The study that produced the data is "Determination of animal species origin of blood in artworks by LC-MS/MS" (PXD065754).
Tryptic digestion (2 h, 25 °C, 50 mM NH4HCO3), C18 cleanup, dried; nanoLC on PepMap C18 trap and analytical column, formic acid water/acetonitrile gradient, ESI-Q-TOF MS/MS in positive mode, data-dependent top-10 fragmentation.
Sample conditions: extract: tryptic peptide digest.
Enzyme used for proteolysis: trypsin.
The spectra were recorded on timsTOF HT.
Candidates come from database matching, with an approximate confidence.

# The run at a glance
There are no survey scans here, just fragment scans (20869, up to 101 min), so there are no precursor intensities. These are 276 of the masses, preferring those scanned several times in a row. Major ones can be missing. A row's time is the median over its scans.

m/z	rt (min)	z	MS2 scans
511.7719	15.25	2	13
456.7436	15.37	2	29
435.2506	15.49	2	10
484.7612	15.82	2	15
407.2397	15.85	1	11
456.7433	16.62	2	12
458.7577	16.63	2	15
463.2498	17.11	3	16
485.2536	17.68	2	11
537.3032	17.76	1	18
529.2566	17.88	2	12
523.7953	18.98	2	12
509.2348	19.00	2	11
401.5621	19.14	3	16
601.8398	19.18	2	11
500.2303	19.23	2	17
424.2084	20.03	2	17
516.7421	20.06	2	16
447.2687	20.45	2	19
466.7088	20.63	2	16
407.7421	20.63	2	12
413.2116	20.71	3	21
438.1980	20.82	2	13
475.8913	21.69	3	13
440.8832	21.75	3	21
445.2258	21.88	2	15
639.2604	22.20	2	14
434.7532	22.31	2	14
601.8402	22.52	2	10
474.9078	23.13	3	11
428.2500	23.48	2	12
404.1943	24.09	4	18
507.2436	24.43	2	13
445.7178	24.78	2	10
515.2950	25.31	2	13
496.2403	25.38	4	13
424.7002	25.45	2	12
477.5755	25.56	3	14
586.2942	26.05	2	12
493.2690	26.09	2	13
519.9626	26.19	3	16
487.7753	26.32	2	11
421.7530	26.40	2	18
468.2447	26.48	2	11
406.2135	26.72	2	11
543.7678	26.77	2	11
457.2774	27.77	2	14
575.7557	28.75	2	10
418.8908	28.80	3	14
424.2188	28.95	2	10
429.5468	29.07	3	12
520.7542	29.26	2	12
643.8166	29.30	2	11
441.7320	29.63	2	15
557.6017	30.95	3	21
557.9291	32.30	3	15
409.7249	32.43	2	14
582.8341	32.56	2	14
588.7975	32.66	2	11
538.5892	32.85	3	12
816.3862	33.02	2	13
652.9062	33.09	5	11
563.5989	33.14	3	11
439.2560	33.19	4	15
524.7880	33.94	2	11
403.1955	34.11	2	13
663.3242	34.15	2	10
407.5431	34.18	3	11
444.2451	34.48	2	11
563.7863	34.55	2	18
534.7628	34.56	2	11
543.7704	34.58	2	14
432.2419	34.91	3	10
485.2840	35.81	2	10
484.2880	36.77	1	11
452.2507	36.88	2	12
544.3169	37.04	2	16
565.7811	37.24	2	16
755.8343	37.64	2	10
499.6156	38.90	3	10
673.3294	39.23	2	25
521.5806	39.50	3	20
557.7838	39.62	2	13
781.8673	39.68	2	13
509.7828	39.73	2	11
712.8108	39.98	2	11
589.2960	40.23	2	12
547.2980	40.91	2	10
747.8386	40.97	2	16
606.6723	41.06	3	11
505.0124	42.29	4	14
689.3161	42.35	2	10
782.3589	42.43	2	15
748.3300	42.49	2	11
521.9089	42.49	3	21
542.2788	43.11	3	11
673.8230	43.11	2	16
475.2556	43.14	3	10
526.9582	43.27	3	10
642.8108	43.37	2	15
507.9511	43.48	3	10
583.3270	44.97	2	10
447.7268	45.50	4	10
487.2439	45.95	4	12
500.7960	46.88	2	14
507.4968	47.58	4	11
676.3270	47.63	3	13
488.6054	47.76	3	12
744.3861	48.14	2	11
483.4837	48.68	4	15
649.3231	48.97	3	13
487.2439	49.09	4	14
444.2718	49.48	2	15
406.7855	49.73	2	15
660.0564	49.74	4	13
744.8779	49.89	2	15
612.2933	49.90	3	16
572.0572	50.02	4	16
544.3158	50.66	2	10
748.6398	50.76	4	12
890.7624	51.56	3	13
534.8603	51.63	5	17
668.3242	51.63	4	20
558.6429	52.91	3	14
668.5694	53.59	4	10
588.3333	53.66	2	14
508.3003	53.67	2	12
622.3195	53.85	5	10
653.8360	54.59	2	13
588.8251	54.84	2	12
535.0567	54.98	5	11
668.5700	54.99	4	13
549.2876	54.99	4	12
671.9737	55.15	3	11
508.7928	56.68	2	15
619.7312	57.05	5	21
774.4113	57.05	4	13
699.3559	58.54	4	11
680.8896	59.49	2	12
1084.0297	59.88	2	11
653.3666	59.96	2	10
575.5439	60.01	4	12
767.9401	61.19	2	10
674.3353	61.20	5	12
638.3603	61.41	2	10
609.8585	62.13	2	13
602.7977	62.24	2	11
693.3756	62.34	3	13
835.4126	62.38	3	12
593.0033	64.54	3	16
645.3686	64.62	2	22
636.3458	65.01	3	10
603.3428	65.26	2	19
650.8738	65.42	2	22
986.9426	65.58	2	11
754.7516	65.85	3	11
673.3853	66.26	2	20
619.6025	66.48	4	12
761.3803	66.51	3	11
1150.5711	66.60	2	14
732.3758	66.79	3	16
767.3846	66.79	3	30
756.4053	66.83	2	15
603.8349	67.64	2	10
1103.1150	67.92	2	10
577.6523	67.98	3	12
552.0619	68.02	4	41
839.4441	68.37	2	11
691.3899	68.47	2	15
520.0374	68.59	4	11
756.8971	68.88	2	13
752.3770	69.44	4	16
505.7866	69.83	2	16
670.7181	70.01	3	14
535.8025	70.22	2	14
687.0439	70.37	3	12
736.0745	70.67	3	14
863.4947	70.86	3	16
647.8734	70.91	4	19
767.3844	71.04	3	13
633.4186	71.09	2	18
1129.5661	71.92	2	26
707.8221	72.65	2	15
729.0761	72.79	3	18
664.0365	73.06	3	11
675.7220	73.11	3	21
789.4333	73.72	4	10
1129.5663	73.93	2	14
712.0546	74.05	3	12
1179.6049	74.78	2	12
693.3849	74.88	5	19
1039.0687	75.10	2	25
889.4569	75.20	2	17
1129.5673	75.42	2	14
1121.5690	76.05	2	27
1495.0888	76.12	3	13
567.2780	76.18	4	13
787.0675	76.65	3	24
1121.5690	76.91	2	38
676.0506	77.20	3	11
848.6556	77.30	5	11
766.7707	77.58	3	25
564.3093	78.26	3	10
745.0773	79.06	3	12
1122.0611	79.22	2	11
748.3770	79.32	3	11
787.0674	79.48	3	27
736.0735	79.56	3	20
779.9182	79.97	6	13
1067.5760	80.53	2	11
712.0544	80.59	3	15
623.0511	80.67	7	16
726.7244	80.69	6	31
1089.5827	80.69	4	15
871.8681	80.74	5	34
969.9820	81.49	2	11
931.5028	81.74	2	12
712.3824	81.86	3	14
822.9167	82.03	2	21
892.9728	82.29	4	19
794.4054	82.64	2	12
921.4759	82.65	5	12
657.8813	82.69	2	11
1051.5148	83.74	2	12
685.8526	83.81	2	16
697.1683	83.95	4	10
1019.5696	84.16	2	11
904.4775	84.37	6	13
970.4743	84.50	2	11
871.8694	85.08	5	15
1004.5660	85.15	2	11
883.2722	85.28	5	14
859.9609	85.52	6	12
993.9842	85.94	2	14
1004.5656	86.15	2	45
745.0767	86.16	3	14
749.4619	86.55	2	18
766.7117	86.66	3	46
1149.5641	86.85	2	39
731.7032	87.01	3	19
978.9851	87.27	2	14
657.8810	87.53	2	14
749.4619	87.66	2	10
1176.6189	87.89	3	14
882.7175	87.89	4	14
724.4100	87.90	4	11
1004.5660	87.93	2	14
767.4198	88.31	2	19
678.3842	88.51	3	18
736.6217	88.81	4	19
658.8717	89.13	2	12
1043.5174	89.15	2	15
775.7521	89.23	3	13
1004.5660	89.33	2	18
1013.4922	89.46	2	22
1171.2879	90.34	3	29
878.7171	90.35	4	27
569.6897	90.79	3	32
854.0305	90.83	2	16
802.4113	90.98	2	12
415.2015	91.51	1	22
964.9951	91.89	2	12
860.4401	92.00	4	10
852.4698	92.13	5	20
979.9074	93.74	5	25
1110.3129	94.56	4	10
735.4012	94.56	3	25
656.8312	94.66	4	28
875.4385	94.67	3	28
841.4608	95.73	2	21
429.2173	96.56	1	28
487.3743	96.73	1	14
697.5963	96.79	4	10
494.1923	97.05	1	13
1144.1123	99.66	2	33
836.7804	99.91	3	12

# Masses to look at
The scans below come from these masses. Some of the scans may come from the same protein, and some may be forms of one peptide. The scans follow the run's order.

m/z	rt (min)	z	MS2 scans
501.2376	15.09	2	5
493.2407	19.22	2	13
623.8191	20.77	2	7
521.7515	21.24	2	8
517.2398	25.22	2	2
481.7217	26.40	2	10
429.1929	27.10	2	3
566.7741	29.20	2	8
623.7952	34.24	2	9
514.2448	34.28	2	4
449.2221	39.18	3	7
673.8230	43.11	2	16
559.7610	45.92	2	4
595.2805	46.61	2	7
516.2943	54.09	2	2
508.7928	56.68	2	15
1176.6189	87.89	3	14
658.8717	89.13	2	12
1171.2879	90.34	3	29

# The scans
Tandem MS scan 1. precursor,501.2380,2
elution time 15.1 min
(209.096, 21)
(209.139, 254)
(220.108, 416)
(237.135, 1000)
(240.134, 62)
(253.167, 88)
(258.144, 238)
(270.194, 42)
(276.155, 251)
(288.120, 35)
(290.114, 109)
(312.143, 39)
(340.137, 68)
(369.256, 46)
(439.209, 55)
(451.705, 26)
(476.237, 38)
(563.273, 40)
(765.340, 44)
Ions assigned: [(276.155, "y2 +EK"), (476.237, "y4 +AE"), (563.273, "y5 +S"), (765.340, "y6 +W[Oxidation]"), (451.705, "y7 2+ +H"), (237.135, "b2 +VH"), (439.209, "b3 +W[Oxidation]"), (258.144, "y2-H2O"), (209.139, "a2"), (288.120, "int. SAE"), (290.114, "int. W[Oxidation]S")]
Proposed peptides:
#1 VHW[Oxidation]SAEEK | fairly confident, 90%
Protein: Hemoglobin beta A subunit (HBB, C7EM11) (or a close relative)

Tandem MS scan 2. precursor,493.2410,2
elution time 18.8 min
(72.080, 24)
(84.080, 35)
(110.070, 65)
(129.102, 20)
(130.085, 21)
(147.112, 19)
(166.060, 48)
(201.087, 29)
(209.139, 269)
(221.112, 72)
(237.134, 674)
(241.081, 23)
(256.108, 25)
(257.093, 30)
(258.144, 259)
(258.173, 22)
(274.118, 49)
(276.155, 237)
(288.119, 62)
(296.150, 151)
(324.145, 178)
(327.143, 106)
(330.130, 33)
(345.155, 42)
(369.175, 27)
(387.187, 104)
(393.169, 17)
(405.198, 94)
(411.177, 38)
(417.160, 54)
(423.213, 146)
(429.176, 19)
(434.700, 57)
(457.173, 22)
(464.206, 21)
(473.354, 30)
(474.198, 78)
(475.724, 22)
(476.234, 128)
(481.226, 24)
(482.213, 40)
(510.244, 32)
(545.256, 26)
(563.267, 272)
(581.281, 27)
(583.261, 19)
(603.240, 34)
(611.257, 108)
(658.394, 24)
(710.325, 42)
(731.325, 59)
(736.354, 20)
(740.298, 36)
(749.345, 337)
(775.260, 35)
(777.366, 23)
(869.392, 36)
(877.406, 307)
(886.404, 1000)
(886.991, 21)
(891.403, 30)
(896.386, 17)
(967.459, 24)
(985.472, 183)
Against scan 1, the neutral mass is about 15.99 Da lighter. The peaks in common include scan 1's b2, y2, y4 and y5. Moved by the same mass: that scan's b3 to 423.213, y6 to 749.345.
Ions assigned: [(147.112, "y1 +K"), (276.155, "y2 +E"), (405.198, "y3 +E"), (476.234, "y4 +A"), (563.267, "y5 +S"), (749.345, "y6 +W"), (886.404, "y7 +H"), (237.134, "b2 +VH"), (423.213, "b3 +W"), (510.244, "b4 +S"), (581.281, "b5 +A"), (710.325, "b6 +E"), (129.102, "y1-H2O"), (130.085, "y1-NH3"), (258.144, "y2-H2O"), (387.187, "y3-H2O"), (545.256, "y5-H2O"), (434.700, "y7-H2O 2+"), (209.139, "a2"), (985.472, "parent"), (201.087, "int. AE"), (256.108, "int. WS-H2O"), (274.118, "int. WS"), (288.119, "int. SAE"), (296.150, "int. HW-CO"), (324.145, "int. HW"), (327.143, "int. WSA-H2O"), (330.130, "int. AEE"), (345.155, "int. WSA"), (393.169, "int. HWS-H2O"), (411.177, "int. HWS"), (417.160, "int. SAEE"), (474.198, "int. WSAE"), (482.213, "int. HWSA"), (72.080, "imm(V)"), (84.080, "imm(K-NH3)"), (110.070, "imm(H)")]
Proposed peptides:
#1 VHWSAEEK | confident, 99%
Protein: Hemoglobin beta A subunit (HBB, C7EM11) (or a close relative)

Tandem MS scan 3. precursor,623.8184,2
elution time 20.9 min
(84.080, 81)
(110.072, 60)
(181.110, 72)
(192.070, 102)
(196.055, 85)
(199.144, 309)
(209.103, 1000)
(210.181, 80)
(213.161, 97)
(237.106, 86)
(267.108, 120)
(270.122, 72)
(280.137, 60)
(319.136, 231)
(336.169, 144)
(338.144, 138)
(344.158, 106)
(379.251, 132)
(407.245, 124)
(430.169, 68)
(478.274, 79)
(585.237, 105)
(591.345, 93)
Ions assigned: [(319.136, "y2 +YH"), (585.237, "y4 +HE"), (199.144, "b2 +VV"), (407.245, "b4 +AH"), (478.274, "b5 +A"), (591.345, "b6 +L"), (430.169, "y3-H2O"), (280.137, "int. AHA"), (338.144, "int. AHE"), (110.072, "imm(H)")]
Proposed peptides:
#1 VVAHALAHEYH | confident, 99%
Protein: a variant or close relative of Hemoglobin beta A subunit (HBB, C7EM11)

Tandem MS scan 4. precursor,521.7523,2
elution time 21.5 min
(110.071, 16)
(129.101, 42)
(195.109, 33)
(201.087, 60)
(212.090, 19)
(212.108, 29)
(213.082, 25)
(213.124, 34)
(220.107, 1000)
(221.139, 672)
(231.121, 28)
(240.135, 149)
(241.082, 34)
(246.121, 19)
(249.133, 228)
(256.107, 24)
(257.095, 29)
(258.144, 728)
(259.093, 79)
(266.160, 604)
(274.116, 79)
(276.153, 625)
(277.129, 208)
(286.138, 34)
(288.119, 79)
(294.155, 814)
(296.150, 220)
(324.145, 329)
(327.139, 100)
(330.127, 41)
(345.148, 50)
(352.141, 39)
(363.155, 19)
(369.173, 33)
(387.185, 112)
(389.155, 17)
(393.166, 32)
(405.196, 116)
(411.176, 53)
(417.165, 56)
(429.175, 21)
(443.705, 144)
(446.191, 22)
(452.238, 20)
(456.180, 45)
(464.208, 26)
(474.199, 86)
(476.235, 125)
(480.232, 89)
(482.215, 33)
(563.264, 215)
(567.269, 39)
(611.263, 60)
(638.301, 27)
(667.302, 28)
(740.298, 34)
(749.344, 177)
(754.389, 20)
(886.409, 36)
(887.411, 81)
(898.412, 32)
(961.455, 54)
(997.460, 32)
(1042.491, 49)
Against scan 2, this peptide measures about 57.02 Da heavier. The peaks in common include scan 2's y2, y3, y4, y5, y6 and y7. Shifted by that mass: scan 2's b2 to 294.155, b3 to 480.232, b4 to 567.269, b5 to 638.301.
Ions assigned: [(276.153, "y2 +EK"), (405.196, "y3 +E"), (476.235, "y4 +A"), (563.264, "y5 +S"), (749.344, "y6 +W"), (886.409, "y7 +H"), (443.705, "y7 2+"), (294.155, "b2 +[Carbamidomethyl]-VH"), (480.232, "b3 +W"), (567.269, "b4 +S"), (638.301, "b5 +A"), (258.144, "y2-H2O"), (387.185, "y3-H2O"), (129.101, "a1"), (266.160, "a2"), (452.238, "a3"), (1042.491, "parent"), (201.087, "int. AE"), (241.082, "int. EE-H2O"), (246.121, "int. WS-CO"), (256.107, "int. WS-H2O"), (259.093, "int. EE"), (274.116, "int. WS"), (288.119, "int. SAE"), (296.150, "int. HW-CO"), (324.145, "int. HW"), (330.127, "int. AEE"), (393.166, "int. HWS-H2O"), (411.176, "int. HWS"), (474.199, "int. WSAE"), (482.215, "int. HWSA"), (110.071, "imm(H)")]
Proposed peptides:
#1 [Carbamidomethyl]-VHWSAEEK | fairly confident, 85%
Protein: Hemoglobin beta A subunit (HBB, C7EM11) (or a close relative)

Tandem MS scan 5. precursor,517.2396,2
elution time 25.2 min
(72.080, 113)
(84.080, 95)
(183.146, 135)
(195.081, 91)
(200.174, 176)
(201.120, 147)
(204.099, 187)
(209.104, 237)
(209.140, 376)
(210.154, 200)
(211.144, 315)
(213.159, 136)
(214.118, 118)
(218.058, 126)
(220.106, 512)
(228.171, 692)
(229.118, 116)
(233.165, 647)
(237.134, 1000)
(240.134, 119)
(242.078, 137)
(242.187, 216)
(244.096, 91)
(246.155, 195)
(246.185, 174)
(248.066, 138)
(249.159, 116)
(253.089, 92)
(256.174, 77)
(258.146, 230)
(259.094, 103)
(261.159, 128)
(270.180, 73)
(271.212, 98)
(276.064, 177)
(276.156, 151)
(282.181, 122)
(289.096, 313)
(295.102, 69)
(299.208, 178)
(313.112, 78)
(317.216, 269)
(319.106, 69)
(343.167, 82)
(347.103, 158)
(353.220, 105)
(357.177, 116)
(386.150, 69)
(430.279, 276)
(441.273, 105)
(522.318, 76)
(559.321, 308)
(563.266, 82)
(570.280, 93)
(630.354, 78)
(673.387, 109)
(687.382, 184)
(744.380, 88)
Ions assigned: [(246.155, "y2 +AR"), (430.279, "y4 +AL"), (559.321, "y5 +E"), (630.354, "y6 +A"), (687.382, "y7 +G"), (347.103, "b3 +ADC[Carbamidomethyl]"), (319.106, "a3")]
Proposed peptides:
#1 ADC[Carbamidomethyl]GAEALAR | fairly confident, 85%
Protein: Hemoglobin beta A subunit (HBB, C7EM11) (or a close relative)

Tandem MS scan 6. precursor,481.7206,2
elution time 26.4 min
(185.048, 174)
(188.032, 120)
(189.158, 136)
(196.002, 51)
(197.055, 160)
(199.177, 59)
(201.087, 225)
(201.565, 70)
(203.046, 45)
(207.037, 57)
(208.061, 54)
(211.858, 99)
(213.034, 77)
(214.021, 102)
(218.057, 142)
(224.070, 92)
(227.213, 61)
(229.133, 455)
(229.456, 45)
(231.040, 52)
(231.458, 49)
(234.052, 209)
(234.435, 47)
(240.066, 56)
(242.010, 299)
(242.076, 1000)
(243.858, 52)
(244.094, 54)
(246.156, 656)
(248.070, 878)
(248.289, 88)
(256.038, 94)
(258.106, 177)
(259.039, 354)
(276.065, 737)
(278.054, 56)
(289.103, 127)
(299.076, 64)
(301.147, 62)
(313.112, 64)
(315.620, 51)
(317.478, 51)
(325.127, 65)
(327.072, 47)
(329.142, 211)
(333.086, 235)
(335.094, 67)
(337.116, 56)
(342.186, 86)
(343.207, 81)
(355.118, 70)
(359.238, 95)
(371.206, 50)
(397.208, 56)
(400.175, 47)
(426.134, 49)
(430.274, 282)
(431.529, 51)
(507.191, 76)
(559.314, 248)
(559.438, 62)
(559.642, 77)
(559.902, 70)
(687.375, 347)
Against scan 5, this peptide measures about 71.04 Da lighter. Recurring here: that scan's y2, y4, y5 and y7. Shifted by that mass: that scan's b3 to 276.065 (b2 here).
Ions assigned: [(246.156, "y2 +AR"), (359.238, "y3 +L"), (430.274, "y4 +A"), (559.314, "y5 +E"), (687.375, "y7 +GA"), (276.065, "b2 +DC[Carbamidomethyl]"), (333.086, "b3 +G"), (229.133, "y2-NH3"), (248.070, "a2"), (258.106, "int. GAE"), (329.142, "int. GAEA")]
Proposed peptides:
#1 DC[Carbamidomethyl]GAEALAR | confident, 99%
Protein: Hemoglobin beta A subunit (HBB, C7EM11) (or a close relative)

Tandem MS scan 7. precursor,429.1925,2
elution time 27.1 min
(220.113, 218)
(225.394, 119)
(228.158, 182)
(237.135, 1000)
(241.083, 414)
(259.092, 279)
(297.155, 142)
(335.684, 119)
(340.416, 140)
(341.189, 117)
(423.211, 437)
Ions assigned: no ion series assigned
Proposed peptides: not identified

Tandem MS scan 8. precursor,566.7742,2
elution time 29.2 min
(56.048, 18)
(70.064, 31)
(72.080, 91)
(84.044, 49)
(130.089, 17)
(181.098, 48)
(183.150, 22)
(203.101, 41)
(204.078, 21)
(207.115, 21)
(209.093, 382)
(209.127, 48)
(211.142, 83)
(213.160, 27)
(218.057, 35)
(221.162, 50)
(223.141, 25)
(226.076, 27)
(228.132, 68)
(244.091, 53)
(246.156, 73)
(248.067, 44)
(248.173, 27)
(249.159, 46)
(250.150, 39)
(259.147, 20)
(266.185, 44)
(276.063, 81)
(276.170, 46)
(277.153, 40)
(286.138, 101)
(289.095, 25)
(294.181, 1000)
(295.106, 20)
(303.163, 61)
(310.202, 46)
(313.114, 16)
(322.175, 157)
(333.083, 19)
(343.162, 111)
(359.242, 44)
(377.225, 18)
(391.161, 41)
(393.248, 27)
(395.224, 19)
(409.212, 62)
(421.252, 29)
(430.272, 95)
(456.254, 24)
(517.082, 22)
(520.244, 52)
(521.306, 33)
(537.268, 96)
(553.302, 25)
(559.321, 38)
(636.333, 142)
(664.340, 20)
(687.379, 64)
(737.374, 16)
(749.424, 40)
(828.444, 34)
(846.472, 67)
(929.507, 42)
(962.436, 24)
Against scan 5, the neutral mass is about 99.07 Da heavier. Recurring here: scan 5's y2, y4, y5 and y7.
Ions assigned: [(246.156, "y2 +AR"), (359.242, "y3 +L"), (430.272, "y4 +A"), (559.321, "y5 +E"), (687.379, "y7 +GA"), (962.436, "y9 +DC[Carbamidomethyl]"), (286.138, "b3 +VAD"), (72.080, "imm(V)"), (84.044, "imm(E-H2O)")]
Proposed peptides:
#1 VADC[Carbamidomethyl]GAEALAR | fairly confident, 90%
Protein: Hemoglobin beta A subunit (HBB, C7EM11) (or a close relative)

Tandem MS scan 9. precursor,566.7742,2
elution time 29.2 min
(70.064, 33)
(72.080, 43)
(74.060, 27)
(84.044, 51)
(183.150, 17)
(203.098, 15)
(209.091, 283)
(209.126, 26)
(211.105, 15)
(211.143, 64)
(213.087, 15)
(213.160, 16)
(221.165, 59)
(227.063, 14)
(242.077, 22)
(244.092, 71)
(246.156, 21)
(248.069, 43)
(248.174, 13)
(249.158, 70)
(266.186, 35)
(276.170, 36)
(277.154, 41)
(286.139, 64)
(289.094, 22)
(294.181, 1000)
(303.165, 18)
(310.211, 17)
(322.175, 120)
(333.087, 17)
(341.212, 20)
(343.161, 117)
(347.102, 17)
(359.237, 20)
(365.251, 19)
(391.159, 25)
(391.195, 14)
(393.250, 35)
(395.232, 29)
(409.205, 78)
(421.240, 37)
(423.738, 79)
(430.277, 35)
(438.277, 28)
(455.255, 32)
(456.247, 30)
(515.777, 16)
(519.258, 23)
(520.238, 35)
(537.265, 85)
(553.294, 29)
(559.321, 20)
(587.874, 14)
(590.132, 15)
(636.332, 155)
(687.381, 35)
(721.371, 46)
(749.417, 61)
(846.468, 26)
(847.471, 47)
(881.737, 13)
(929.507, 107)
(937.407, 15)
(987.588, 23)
The same precursor as scan 8 and at about the same time. The peaks in common include that scan's b3, y2, y3, y4, y5 and y7.
Ions assigned: [(246.156, "y2 +AR"), (359.237, "y3 +L"), (430.277, "y4 +A"), (559.321, "y5 +E"), (687.381, "y7 +GA"), (286.139, "b3 +VAD"), (72.080, "imm(V)"), (84.044, "imm(E-H2O)")]
Proposed peptides:
#1 VADC[Carbamidomethyl]GAEALAR | fairly confident, 85%
Protein: Hemoglobin beta A subunit (HBB, C7EM11) (or a close relative)

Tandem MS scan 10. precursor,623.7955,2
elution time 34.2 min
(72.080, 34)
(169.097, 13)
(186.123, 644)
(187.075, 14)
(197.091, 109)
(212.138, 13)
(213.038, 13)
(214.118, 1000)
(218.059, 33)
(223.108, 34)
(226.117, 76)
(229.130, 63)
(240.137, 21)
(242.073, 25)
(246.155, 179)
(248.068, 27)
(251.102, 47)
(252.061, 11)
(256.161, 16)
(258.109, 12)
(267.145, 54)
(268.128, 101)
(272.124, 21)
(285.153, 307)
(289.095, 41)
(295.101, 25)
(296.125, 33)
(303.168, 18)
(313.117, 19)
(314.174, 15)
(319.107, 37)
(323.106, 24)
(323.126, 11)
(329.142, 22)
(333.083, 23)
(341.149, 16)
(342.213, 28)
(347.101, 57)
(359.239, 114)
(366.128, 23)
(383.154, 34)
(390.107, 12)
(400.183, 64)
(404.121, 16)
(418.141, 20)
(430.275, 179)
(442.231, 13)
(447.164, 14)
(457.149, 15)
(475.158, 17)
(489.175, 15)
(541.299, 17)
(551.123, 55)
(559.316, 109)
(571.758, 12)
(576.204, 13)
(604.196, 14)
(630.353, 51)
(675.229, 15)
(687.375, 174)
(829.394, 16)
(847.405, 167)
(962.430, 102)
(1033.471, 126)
Against scan 8, this peptide measures about 114.04 Da heavier. The peaks in common include scan 8's y2, y3, y4, y5, y7 and y9. Moved by the same mass: that scan's b3 to 400.183 (b4 here).
Ions assigned: [(246.155, "y2 +AR"), (359.239, "y3 +L"), (430.275, "y4 +A"), (559.316, "y5 +E"), (630.353, "y6 +A"), (687.375, "y7 +G"), (847.405, "y8 +C[Carbamidomethyl]"), (962.430, "y9 +D"), (1033.471, "y10 +A"), (214.118, "b2 +NV"), (285.153, "b3 +A"), (400.183, "b4 +D"), (229.130, "y2-NH3"), (342.213, "y3-NH3"), (829.394, "y8-H2O"), (197.091, "b2-NH3"), (267.145, "b3-H2O"), (268.128, "b3-NH3"), (383.154, "b4-NH3"), (186.123, "a2"), (218.059, "int. C[Carbamidomethyl]G"), (258.109, "int. GAE"), (272.124, "int. AEA"), (289.095, "int. C[Carbamidomethyl]GA"), (329.142, "int. GAEA"), (333.083, "int. DC[Carbamidomethyl]G"), (347.101, "int. ADC[Carbamidomethyl]"), (404.121, "int. ADC[Carbamidomethyl]G"), (418.141, "int. C[Carbamidomethyl]GAE"), (72.080, "imm(V)")]
Proposed peptides:
#1 NVADC[Carbamidomethyl]GAEALAR | confident, 99%
Protein: Hemoglobin beta A subunit (HBB, C7EM11) (or a close relative)

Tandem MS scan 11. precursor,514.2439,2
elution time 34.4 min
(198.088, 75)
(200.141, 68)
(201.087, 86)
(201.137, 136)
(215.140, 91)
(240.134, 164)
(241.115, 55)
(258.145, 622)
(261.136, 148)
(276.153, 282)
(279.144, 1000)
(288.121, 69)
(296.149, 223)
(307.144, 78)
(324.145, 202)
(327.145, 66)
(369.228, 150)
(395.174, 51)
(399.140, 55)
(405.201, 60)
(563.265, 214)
Against scan 4, this peptide measures about 15.02 Da lighter. Recurring here: scan 4's y2, y3 and y5. Moved by the same mass: that scan's b2 to 279.144.
Ions assigned: [(276.153, "y2 +EK"), (405.201, "y3 +E"), (563.265, "y5 +SA"), (279.144, "b2 +[Acetyl]-VH"), (258.145, "y2-H2O"), (261.136, "b2-H2O"), (201.087, "int. AE"), (288.121, "int. SAE"), (296.149, "int. HW-CO"), (324.145, "int. HW")]
Proposed peptides:
#1 [Acetyl]-VHWSAEEK | fairly confident, 95%
Protein: Hemoglobin beta A subunit (HBB, C7EM11) (or a close relative)

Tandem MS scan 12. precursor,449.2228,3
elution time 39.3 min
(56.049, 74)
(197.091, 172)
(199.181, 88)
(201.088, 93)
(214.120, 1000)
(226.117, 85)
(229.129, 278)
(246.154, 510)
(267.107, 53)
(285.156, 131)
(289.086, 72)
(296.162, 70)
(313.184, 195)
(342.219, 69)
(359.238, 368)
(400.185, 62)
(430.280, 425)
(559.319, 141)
Relative to scan 10, this peptide measures about 99.07 Da heavier. Shared peaks include scan 10's y2, y3, y4 and y5. Moved by the same mass: scan 10's b2 to 313.184 (b3 here).
Ions assigned: [(246.154, "y2 +AR"), (359.238, "y3 +L"), (430.280, "y4 +A"), (559.319, "y5 +E"), (214.120, "b2 +VN"), (313.184, "b3 +V"), (229.129, "y2-NH3"), (342.219, "y3-NH3"), (197.091, "b2-NH3"), (296.162, "b3-NH3"), (201.088, "int. AE"), (285.156, "int. NVA")]
Proposed peptides:
#1 VNVADC[Carbamidomethyl]GAEALAR | confident, 99%
Protein: Hemoglobin beta A subunit (HBB, C7EM11) (or a close relative)

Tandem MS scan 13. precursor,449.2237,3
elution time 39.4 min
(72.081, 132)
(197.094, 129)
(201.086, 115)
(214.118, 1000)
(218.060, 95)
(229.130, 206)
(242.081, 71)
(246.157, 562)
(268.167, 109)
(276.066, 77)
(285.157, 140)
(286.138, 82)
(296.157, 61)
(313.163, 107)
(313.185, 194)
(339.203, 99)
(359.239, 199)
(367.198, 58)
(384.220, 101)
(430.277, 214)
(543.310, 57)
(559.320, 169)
Same precursor as scan 12 and at about the same time. The peaks in common include scan 12's b2, b3, y2, y3, y4 and y5.
Ions assigned: [(246.157, "y2 +AR"), (359.239, "y3 +L"), (430.277, "y4 +A"), (559.320, "y5 +E"), (214.118, "b2 +VN"), (313.185, "b3 +V"), (384.220, "b4 +A"), (229.130, "y2-NH3"), (197.094, "b2-NH3"), (296.157, "b3-NH3"), (367.198, "b4-NH3"), (201.086, "int. AE"), (218.060, "int. C[Carbamidomethyl]G"), (276.066, "int. DC[Carbamidomethyl]"), (285.157, "int. NVA"), (286.138, "int. VAD"), (72.081, "imm(V)")]
Proposed peptides:
#1 VNVADC[Carbamidomethyl]GAEALAR | confident, 99%
Protein: Hemoglobin beta A subunit (HBB, C7EM11) (or a close relative)

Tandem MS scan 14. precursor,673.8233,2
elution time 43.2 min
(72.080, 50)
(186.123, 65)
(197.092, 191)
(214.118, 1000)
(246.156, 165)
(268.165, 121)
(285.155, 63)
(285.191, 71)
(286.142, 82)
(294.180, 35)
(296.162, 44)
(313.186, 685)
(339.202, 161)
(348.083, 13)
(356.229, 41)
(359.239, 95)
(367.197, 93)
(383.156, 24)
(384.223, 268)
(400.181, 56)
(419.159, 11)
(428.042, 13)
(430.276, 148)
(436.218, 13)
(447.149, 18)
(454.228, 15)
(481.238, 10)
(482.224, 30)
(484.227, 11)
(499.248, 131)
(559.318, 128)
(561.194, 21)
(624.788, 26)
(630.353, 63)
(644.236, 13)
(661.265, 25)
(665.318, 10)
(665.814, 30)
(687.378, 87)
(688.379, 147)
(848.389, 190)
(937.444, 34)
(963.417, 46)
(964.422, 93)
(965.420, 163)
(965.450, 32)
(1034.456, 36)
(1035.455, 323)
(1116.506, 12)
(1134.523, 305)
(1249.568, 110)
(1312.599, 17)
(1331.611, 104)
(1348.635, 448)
Ions assigned: no ion series assigned
Proposed peptides: not identified

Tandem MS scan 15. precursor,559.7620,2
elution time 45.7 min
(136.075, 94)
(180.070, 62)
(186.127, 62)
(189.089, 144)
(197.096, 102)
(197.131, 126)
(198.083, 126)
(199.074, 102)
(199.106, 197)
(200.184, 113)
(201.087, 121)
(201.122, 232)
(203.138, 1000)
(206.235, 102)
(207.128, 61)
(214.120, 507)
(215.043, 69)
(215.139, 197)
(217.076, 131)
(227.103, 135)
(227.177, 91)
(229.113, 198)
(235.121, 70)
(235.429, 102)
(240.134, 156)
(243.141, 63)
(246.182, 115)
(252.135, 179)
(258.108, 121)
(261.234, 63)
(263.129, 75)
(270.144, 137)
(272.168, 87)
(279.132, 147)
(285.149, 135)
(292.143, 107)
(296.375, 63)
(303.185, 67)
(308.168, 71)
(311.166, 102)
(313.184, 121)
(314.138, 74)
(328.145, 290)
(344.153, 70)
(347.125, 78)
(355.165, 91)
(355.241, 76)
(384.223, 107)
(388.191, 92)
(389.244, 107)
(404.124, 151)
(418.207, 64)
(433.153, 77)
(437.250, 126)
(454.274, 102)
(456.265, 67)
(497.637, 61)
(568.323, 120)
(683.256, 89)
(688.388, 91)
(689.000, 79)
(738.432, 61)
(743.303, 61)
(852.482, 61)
Relative to scan 12, this peptide measures about 227.14 Da lighter. The peaks in common include scan 12's b2 and b3. Moved by the same mass: that scan's y4 to 203.138 (y2 here).
Ions assigned: [(203.138, "y2 +AL"), (214.120, "b2 +VN"), (313.184, "b3 +V"), (384.223, "b4 +A"), (186.127, "a2"), (258.108, "int. GAE"), (404.124, "int. ADC[Carbamidomethyl]G")]
Proposed peptides:
#1 VNVADC[Carbamidomethyl]GAEAL | tentative, 50%
Protein: Hemoglobin beta A subunit (HBB, C7EM11) (or a close relative), if the peptide is right

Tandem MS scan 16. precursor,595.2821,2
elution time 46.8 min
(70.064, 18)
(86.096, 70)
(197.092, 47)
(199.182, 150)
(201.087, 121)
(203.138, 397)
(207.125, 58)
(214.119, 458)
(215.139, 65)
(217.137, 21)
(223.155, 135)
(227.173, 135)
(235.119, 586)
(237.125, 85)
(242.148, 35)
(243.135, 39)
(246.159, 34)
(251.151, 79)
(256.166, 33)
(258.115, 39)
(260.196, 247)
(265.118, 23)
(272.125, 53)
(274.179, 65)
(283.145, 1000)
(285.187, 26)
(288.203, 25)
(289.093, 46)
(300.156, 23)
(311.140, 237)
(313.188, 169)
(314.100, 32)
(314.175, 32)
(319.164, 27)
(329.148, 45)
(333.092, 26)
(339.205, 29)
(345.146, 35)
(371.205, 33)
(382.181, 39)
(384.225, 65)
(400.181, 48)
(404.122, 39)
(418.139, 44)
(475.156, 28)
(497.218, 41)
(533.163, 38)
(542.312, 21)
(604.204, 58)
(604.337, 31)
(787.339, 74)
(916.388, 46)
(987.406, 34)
Against scan 12, this peptide measures about 156.10 Da lighter. Shared peaks include scan 12's b2 and b3. Moved by the same mass: scan 12's y3 to 203.138 (y2 here), y4 to 274.179 (y3 here).
Ions assigned: [(203.138, "y2 +LA"), (274.179, "y3 +A"), (214.119, "b2 +VN"), (313.188, "b3 +V"), (384.225, "b4 +A"), (787.339, "b8"), (916.388, "b9 +E"), (987.406, "b10 +A"), (256.166, "y3-H2O"), (197.092, "b2-NH3"), (285.187, "a3"), (272.125, "int. AEA"), (329.148, "int. GAEA"), (400.181, "int. NVAD"), (404.122, "int. ADC[Carbamidomethyl]G"), (418.139, "int. C[Carbamidomethyl]GAE"), (86.096, "imm(L/I)")]
Proposed peptides:
#1 VNVADC[Carbamidomethyl]GAEALA | confident, 99%
Protein: Hemoglobin beta A subunit (HBB, C7EM11) (or a close relative)

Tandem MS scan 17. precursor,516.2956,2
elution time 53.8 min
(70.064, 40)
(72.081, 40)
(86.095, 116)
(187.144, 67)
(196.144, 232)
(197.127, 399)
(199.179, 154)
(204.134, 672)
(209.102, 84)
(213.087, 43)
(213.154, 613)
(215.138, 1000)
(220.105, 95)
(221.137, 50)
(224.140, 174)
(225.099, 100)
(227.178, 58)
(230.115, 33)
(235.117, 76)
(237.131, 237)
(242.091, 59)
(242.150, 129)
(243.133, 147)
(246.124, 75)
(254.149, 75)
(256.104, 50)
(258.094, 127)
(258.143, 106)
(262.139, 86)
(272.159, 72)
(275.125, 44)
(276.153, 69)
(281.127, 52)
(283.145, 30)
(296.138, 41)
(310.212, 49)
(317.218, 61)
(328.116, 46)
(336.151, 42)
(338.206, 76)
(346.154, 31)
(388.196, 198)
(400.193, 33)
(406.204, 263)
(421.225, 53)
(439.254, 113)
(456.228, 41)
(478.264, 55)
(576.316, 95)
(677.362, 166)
Ions assigned: [(204.134, "y2 +GK"), (406.204, "y3 +W[Oxidation]"), (576.316, "y5 +GL"), (677.362, "y6 +T"), (242.150, "b2 +QL"), (388.196, "y3-H2O"), (224.140, "b2-H2O"), (338.206, "b3-NH3"), (439.254, "b4-NH3"), (254.149, "int. ITG-H2O"), (272.159, "int. ITG"), (86.095, "imm(L/I)")]
Proposed peptides:
#1 QLITGLW[Oxidation]GK | fairly confident, 90%
Protein: Hemoglobin beta A subunit (HBB, C7EM11) (or a close relative)

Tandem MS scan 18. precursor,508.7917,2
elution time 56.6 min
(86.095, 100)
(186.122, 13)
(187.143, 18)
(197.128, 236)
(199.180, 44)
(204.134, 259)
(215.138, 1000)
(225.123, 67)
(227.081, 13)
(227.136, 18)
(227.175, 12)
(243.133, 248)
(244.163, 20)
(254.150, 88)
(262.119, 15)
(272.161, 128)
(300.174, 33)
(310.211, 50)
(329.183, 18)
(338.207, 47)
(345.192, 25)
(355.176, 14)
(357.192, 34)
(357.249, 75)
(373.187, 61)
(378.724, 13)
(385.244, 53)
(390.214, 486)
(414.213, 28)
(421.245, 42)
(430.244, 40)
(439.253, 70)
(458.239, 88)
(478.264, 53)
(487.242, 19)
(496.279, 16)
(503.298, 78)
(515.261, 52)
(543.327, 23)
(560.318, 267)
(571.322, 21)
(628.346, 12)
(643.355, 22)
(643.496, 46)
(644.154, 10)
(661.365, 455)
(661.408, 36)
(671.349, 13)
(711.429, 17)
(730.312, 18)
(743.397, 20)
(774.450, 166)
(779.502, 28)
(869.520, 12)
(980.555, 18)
Ions assigned: [(204.134, "y2 +GK"), (390.214, "y3 +W"), (503.298, "y4 +L"), (560.318, "y5 +G"), (661.365, "y6 +T"), (774.450, "y7 +I"), (243.133, "b2 +Q[Deamidated]L"), (186.122, "y2-H2O"), (373.187, "y3-NH3"), (643.355, "y6-H2O"), (378.724, "y7-H2O 2+"), (869.520, "y8-H2O"), (225.123, "b2-H2O"), (338.207, "b3-H2O"), (439.253, "b4-H2O"), (496.279, "b5-H2O"), (215.138, "a2"), (199.180, "int. LI-CO"), (227.175, "int. LI"), (254.150, "int. ITG-H2O"), (272.161, "int. ITG"), (357.192, "int. GLW"), (385.244, "int. LITG"), (414.213, "int. GLWG"), (458.239, "int. TGLW"), (86.095, "imm(L/I)")]
Proposed peptides:
#1 Q[Deamidated]LITGLWGK | confident, 99%
Protein: Hemoglobin beta A subunit (HBB, C7EM11) (or a close relative)

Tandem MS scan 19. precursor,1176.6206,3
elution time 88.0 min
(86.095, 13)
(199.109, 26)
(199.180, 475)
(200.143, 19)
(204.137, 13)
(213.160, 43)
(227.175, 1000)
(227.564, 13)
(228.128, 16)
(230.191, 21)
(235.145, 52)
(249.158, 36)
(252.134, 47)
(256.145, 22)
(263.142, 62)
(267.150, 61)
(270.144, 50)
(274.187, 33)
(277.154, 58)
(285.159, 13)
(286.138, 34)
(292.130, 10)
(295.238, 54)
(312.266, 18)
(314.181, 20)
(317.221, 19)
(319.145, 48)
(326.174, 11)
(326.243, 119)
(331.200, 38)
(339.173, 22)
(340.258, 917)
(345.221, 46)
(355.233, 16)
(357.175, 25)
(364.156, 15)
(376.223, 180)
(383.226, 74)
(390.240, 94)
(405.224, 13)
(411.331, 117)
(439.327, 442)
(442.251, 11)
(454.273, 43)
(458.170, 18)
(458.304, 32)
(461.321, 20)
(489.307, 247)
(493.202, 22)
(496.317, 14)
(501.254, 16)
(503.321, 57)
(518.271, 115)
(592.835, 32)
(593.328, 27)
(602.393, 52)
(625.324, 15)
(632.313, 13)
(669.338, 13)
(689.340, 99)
Ions assigned: [(274.187, "y2 +VR"), (518.271, "y4 +PM[Oxidation]"), (632.313, "y5 +N"), (689.340, "y6 +G"), (592.835, "y11 2+"), (227.175, "b2 +LL"), (340.258, "b3 +I"), (439.327, "b4 +V"), (602.393, "b5 +Y"), (454.273, "y4-CH4SO"), (501.254, "y4-NH3"), (199.180, "a2"), (312.266, "a3"), (411.331, "a4"), (199.109, "int. PT"), (213.160, "int. IV"), (252.134, "int. PTA-H2O"), (270.144, "int. PTA"), (286.138, "int. SPT"), (292.130, "int. SFG"), (326.243, "int. LIV"), (355.233, "int. AILG"), (357.175, "int. SPTA"), (376.223, "int. IVY"), (383.226, "int. PTAI"), (489.307, "int. LIVY"), (86.095, "imm(L/I)")]
Proposed peptides:
#1 LLIVYPWTQRFFSSFGNLSSPTAILGNPM[Oxidation]VR | fairly confident, 85%
Protein: Hemoglobin beta A subunit (HBB, C7EM11) (or a close relative)

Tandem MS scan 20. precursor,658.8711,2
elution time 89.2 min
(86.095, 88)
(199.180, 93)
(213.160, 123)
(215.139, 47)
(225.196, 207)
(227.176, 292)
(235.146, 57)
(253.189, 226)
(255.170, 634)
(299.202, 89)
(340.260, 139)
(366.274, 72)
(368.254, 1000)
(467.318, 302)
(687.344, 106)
Ions assigned: [(687.344, "y5"), (255.170, "b2 +[Acetyl]-VL"), (368.254, "b3 +I"), (467.318, "b4 +V"), (227.176, "a2"), (340.260, "a3"), (213.160, "int. IV"), (86.095, "imm(L/I)")]
Proposed peptides:
#1 [Acetyl]-VLIVYPWTQR | fairly confident, 90%
Protein: a variant or close relative of Hemoglobin beta A subunit (HBB, C7EM11)

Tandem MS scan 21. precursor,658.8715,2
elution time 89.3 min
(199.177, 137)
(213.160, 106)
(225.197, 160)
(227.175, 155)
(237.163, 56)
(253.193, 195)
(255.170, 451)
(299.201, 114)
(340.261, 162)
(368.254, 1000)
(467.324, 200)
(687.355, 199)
The same precursor as scan 20 and at about the same time. The peaks in common include scan 20's b2, b3, b4 and y5.
Ions assigned: [(687.355, "y5"), (255.170, "b2 +[Acetyl]-VL"), (368.254, "b3 +I"), (467.324, "b4 +V"), (237.163, "b2-H2O"), (227.175, "a2"), (340.261, "a3"), (213.160, "int. IV")]
Proposed peptides:
#1 [Acetyl]-VLIVYPWTQR | fairly confident, 90%
Protein: a variant or close relative of Hemoglobin beta A subunit (HBB, C7EM11)

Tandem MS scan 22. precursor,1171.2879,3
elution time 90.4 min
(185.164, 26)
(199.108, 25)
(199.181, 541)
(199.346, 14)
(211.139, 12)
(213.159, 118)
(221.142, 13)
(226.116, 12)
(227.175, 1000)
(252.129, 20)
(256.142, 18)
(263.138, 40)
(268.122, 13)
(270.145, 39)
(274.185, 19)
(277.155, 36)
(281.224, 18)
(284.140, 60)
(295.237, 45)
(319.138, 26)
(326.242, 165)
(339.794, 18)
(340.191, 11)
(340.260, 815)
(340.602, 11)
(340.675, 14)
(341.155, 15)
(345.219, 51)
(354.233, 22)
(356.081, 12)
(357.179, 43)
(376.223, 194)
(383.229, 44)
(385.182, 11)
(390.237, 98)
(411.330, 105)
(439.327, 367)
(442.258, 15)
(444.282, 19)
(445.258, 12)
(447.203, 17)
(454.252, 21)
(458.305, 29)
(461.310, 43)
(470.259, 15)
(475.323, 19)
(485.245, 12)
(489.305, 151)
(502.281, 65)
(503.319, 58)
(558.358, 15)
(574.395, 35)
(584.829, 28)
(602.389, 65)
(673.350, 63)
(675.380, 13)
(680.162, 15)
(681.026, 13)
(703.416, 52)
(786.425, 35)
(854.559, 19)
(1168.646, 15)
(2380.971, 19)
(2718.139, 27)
Relative to scan 19, this peptide measures about 16.00 Da lighter. Shared peaks include that scan's b2, b3, b4, b5 and y2. Shifted by that mass, divided by the ion's charge: that scan's y4 to 502.281, y6 to 673.350, y11 2+ to 584.829.
Ions assigned: [(274.185, "y2 +VR"), (502.281, "y4 +PM"), (673.350, "y6 +GN"), (786.425, "y7 +L"), (1168.646, "y11"), (584.829, "y11 2+"), (227.175, "b2 +LL"), (340.260, "b3 +I"), (439.327, "b4 +V"), (602.389, "b5 +Y"), (485.245, "y4-NH3"), (199.181, "a2"), (411.330, "a4"), (574.395, "a5"), (185.164, "int. IV-CO"), (199.108, "int. PT"), (213.159, "int. IV"), (263.138, "int. VY"), (270.145, "int. PTA"), (284.140, "int. PW"), (319.138, "int. FGN"), (326.242, "int. LIV"), (357.179, "int. SPTA"), (376.223, "int. IVY"), (383.229, "int. PTAI"), (447.203, "int. YPW"), (489.305, "int. LIVY")]
Proposed peptides:
#1 LLIVYPWTQRFFSSFGNLSSPTAILGNPMVR | fairly confident, 90%
Protein: Hemoglobin beta A subunit (HBB, C7EM11) (or a close relative)

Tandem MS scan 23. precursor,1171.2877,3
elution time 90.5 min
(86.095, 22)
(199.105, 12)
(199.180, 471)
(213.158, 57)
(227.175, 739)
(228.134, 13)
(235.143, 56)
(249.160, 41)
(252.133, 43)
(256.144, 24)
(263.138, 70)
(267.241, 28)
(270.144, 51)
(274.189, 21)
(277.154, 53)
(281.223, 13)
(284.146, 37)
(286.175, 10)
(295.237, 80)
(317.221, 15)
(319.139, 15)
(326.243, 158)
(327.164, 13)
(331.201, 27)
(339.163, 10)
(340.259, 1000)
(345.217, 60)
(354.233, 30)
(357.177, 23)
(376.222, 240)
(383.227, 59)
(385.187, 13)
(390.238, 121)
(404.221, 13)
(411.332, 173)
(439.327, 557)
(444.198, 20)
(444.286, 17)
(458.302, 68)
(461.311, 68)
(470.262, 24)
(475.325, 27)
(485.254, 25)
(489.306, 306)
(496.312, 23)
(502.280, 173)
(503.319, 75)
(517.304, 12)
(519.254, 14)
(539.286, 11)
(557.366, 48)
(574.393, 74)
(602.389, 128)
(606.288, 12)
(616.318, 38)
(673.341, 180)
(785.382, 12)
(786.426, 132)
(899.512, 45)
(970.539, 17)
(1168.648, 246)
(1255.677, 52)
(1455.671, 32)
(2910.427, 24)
Same precursor as scan 22 and at about the same time. Shared peaks include scan 22's b3, b4, b5, y2, y4, y6, y7 and y11.
Ions assigned: [(274.189, "y2 +VR"), (502.280, "y4 +PM"), (616.318, "y5 +N"), (673.341, "y6 +G"), (786.426, "y7 +L"), (899.512, "y8 +I"), (970.539, "y9 +A"), (1168.648, "y11 +PT"), (1255.677, "y12 +S"), (227.175, "b2 +LL"), (340.259, "b3 +I"), (439.327, "b4 +V"), (602.389, "b5 +Y"), (485.254, "y4-NH3"), (199.180, "a2"), (411.332, "a4"), (574.393, "a5"), (213.158, "int. IV"), (228.134, "int. NL"), (235.143, "int. VY-CO"), (252.133, "int. PTA-H2O"), (263.138, "int. VY"), (270.144, "int. PTA"), (286.175, "int. TAI"), (319.139, "int. FGN"), (326.243, "int. LIV"), (357.177, "int. SPTA"), (376.222, "int. IVY"), (383.227, "int. PTAI"), (385.187, "int. PWT"), (489.306, "int. LIVY"), (496.312, "int. PTAIL"), (86.095, "imm(L/I)")]
Proposed peptides:
#1 LLIVYPWTQRFFSSFGNLSSPTAILGNPMVR | fairly confident, 90%
Protein: Hemoglobin beta A subunit (HBB, C7EM11) (or a close relative)

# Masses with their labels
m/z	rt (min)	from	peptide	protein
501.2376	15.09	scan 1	VHW[Oxidation]SAEEK	HBB (or a close relative)
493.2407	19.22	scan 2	VHWSAEEK	HBB (or a close relative)
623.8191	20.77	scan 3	VVAHALAHEYH	a variant or close relative of HBB
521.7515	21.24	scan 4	[Carbamidomethyl]-VHWSAEEK	HBB (or a close relative)
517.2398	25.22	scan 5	ADC[Carbamidomethyl]GAEALAR	HBB (or a close relative)
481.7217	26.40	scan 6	DC[Carbamidomethyl]GAEALAR	HBB (or a close relative)
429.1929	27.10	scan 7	unknown	-
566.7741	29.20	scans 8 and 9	VADC[Carbamidomethyl]GAEALAR	HBB (or a close relative)
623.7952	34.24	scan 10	NVADC[Carbamidomethyl]GAEALAR	HBB (or a close relative)
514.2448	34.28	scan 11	[Acetyl]-VHWSAEEK	HBB (or a close relative)
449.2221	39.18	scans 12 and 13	VNVADC[Carbamidomethyl]GAEALAR	HBB (or a close relative)
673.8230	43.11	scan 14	unknown	-
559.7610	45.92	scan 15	VNVADC[Carbamidomethyl]GAEAL (uncertain)	HBB (or a close relative), if the peptide is right
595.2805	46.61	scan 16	VNVADC[Carbamidomethyl]GAEALA	HBB (or a close relative)
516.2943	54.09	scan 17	QLITGLW[Oxidation]GK	HBB (or a close relative)
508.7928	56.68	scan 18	Q[Deamidated]LITGLWGK	HBB (or a close relative)
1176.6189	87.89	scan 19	LLIVYPWTQRFFSSFGNLSSPTAILGNPM[Oxidation]VR	HBB (or a close relative)
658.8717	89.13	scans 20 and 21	[Acetyl]-VLIVYPWTQR	a variant or close relative of HBB
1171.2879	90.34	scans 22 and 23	LLIVYPWTQRFFSSFGNLSSPTAILGNPMVR	HBB (or a close relative)

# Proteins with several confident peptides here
- Scans 1, 2, 3, 4, 5, 6, 8, 9, 10, 11, 12, 13, 16, 17, 18, 19, 20, 21, 22 and 23: 11 peptides of Hemoglobin beta A subunit (HBB, C7EM11) or of its close relatives. Scan 15 may belong here too.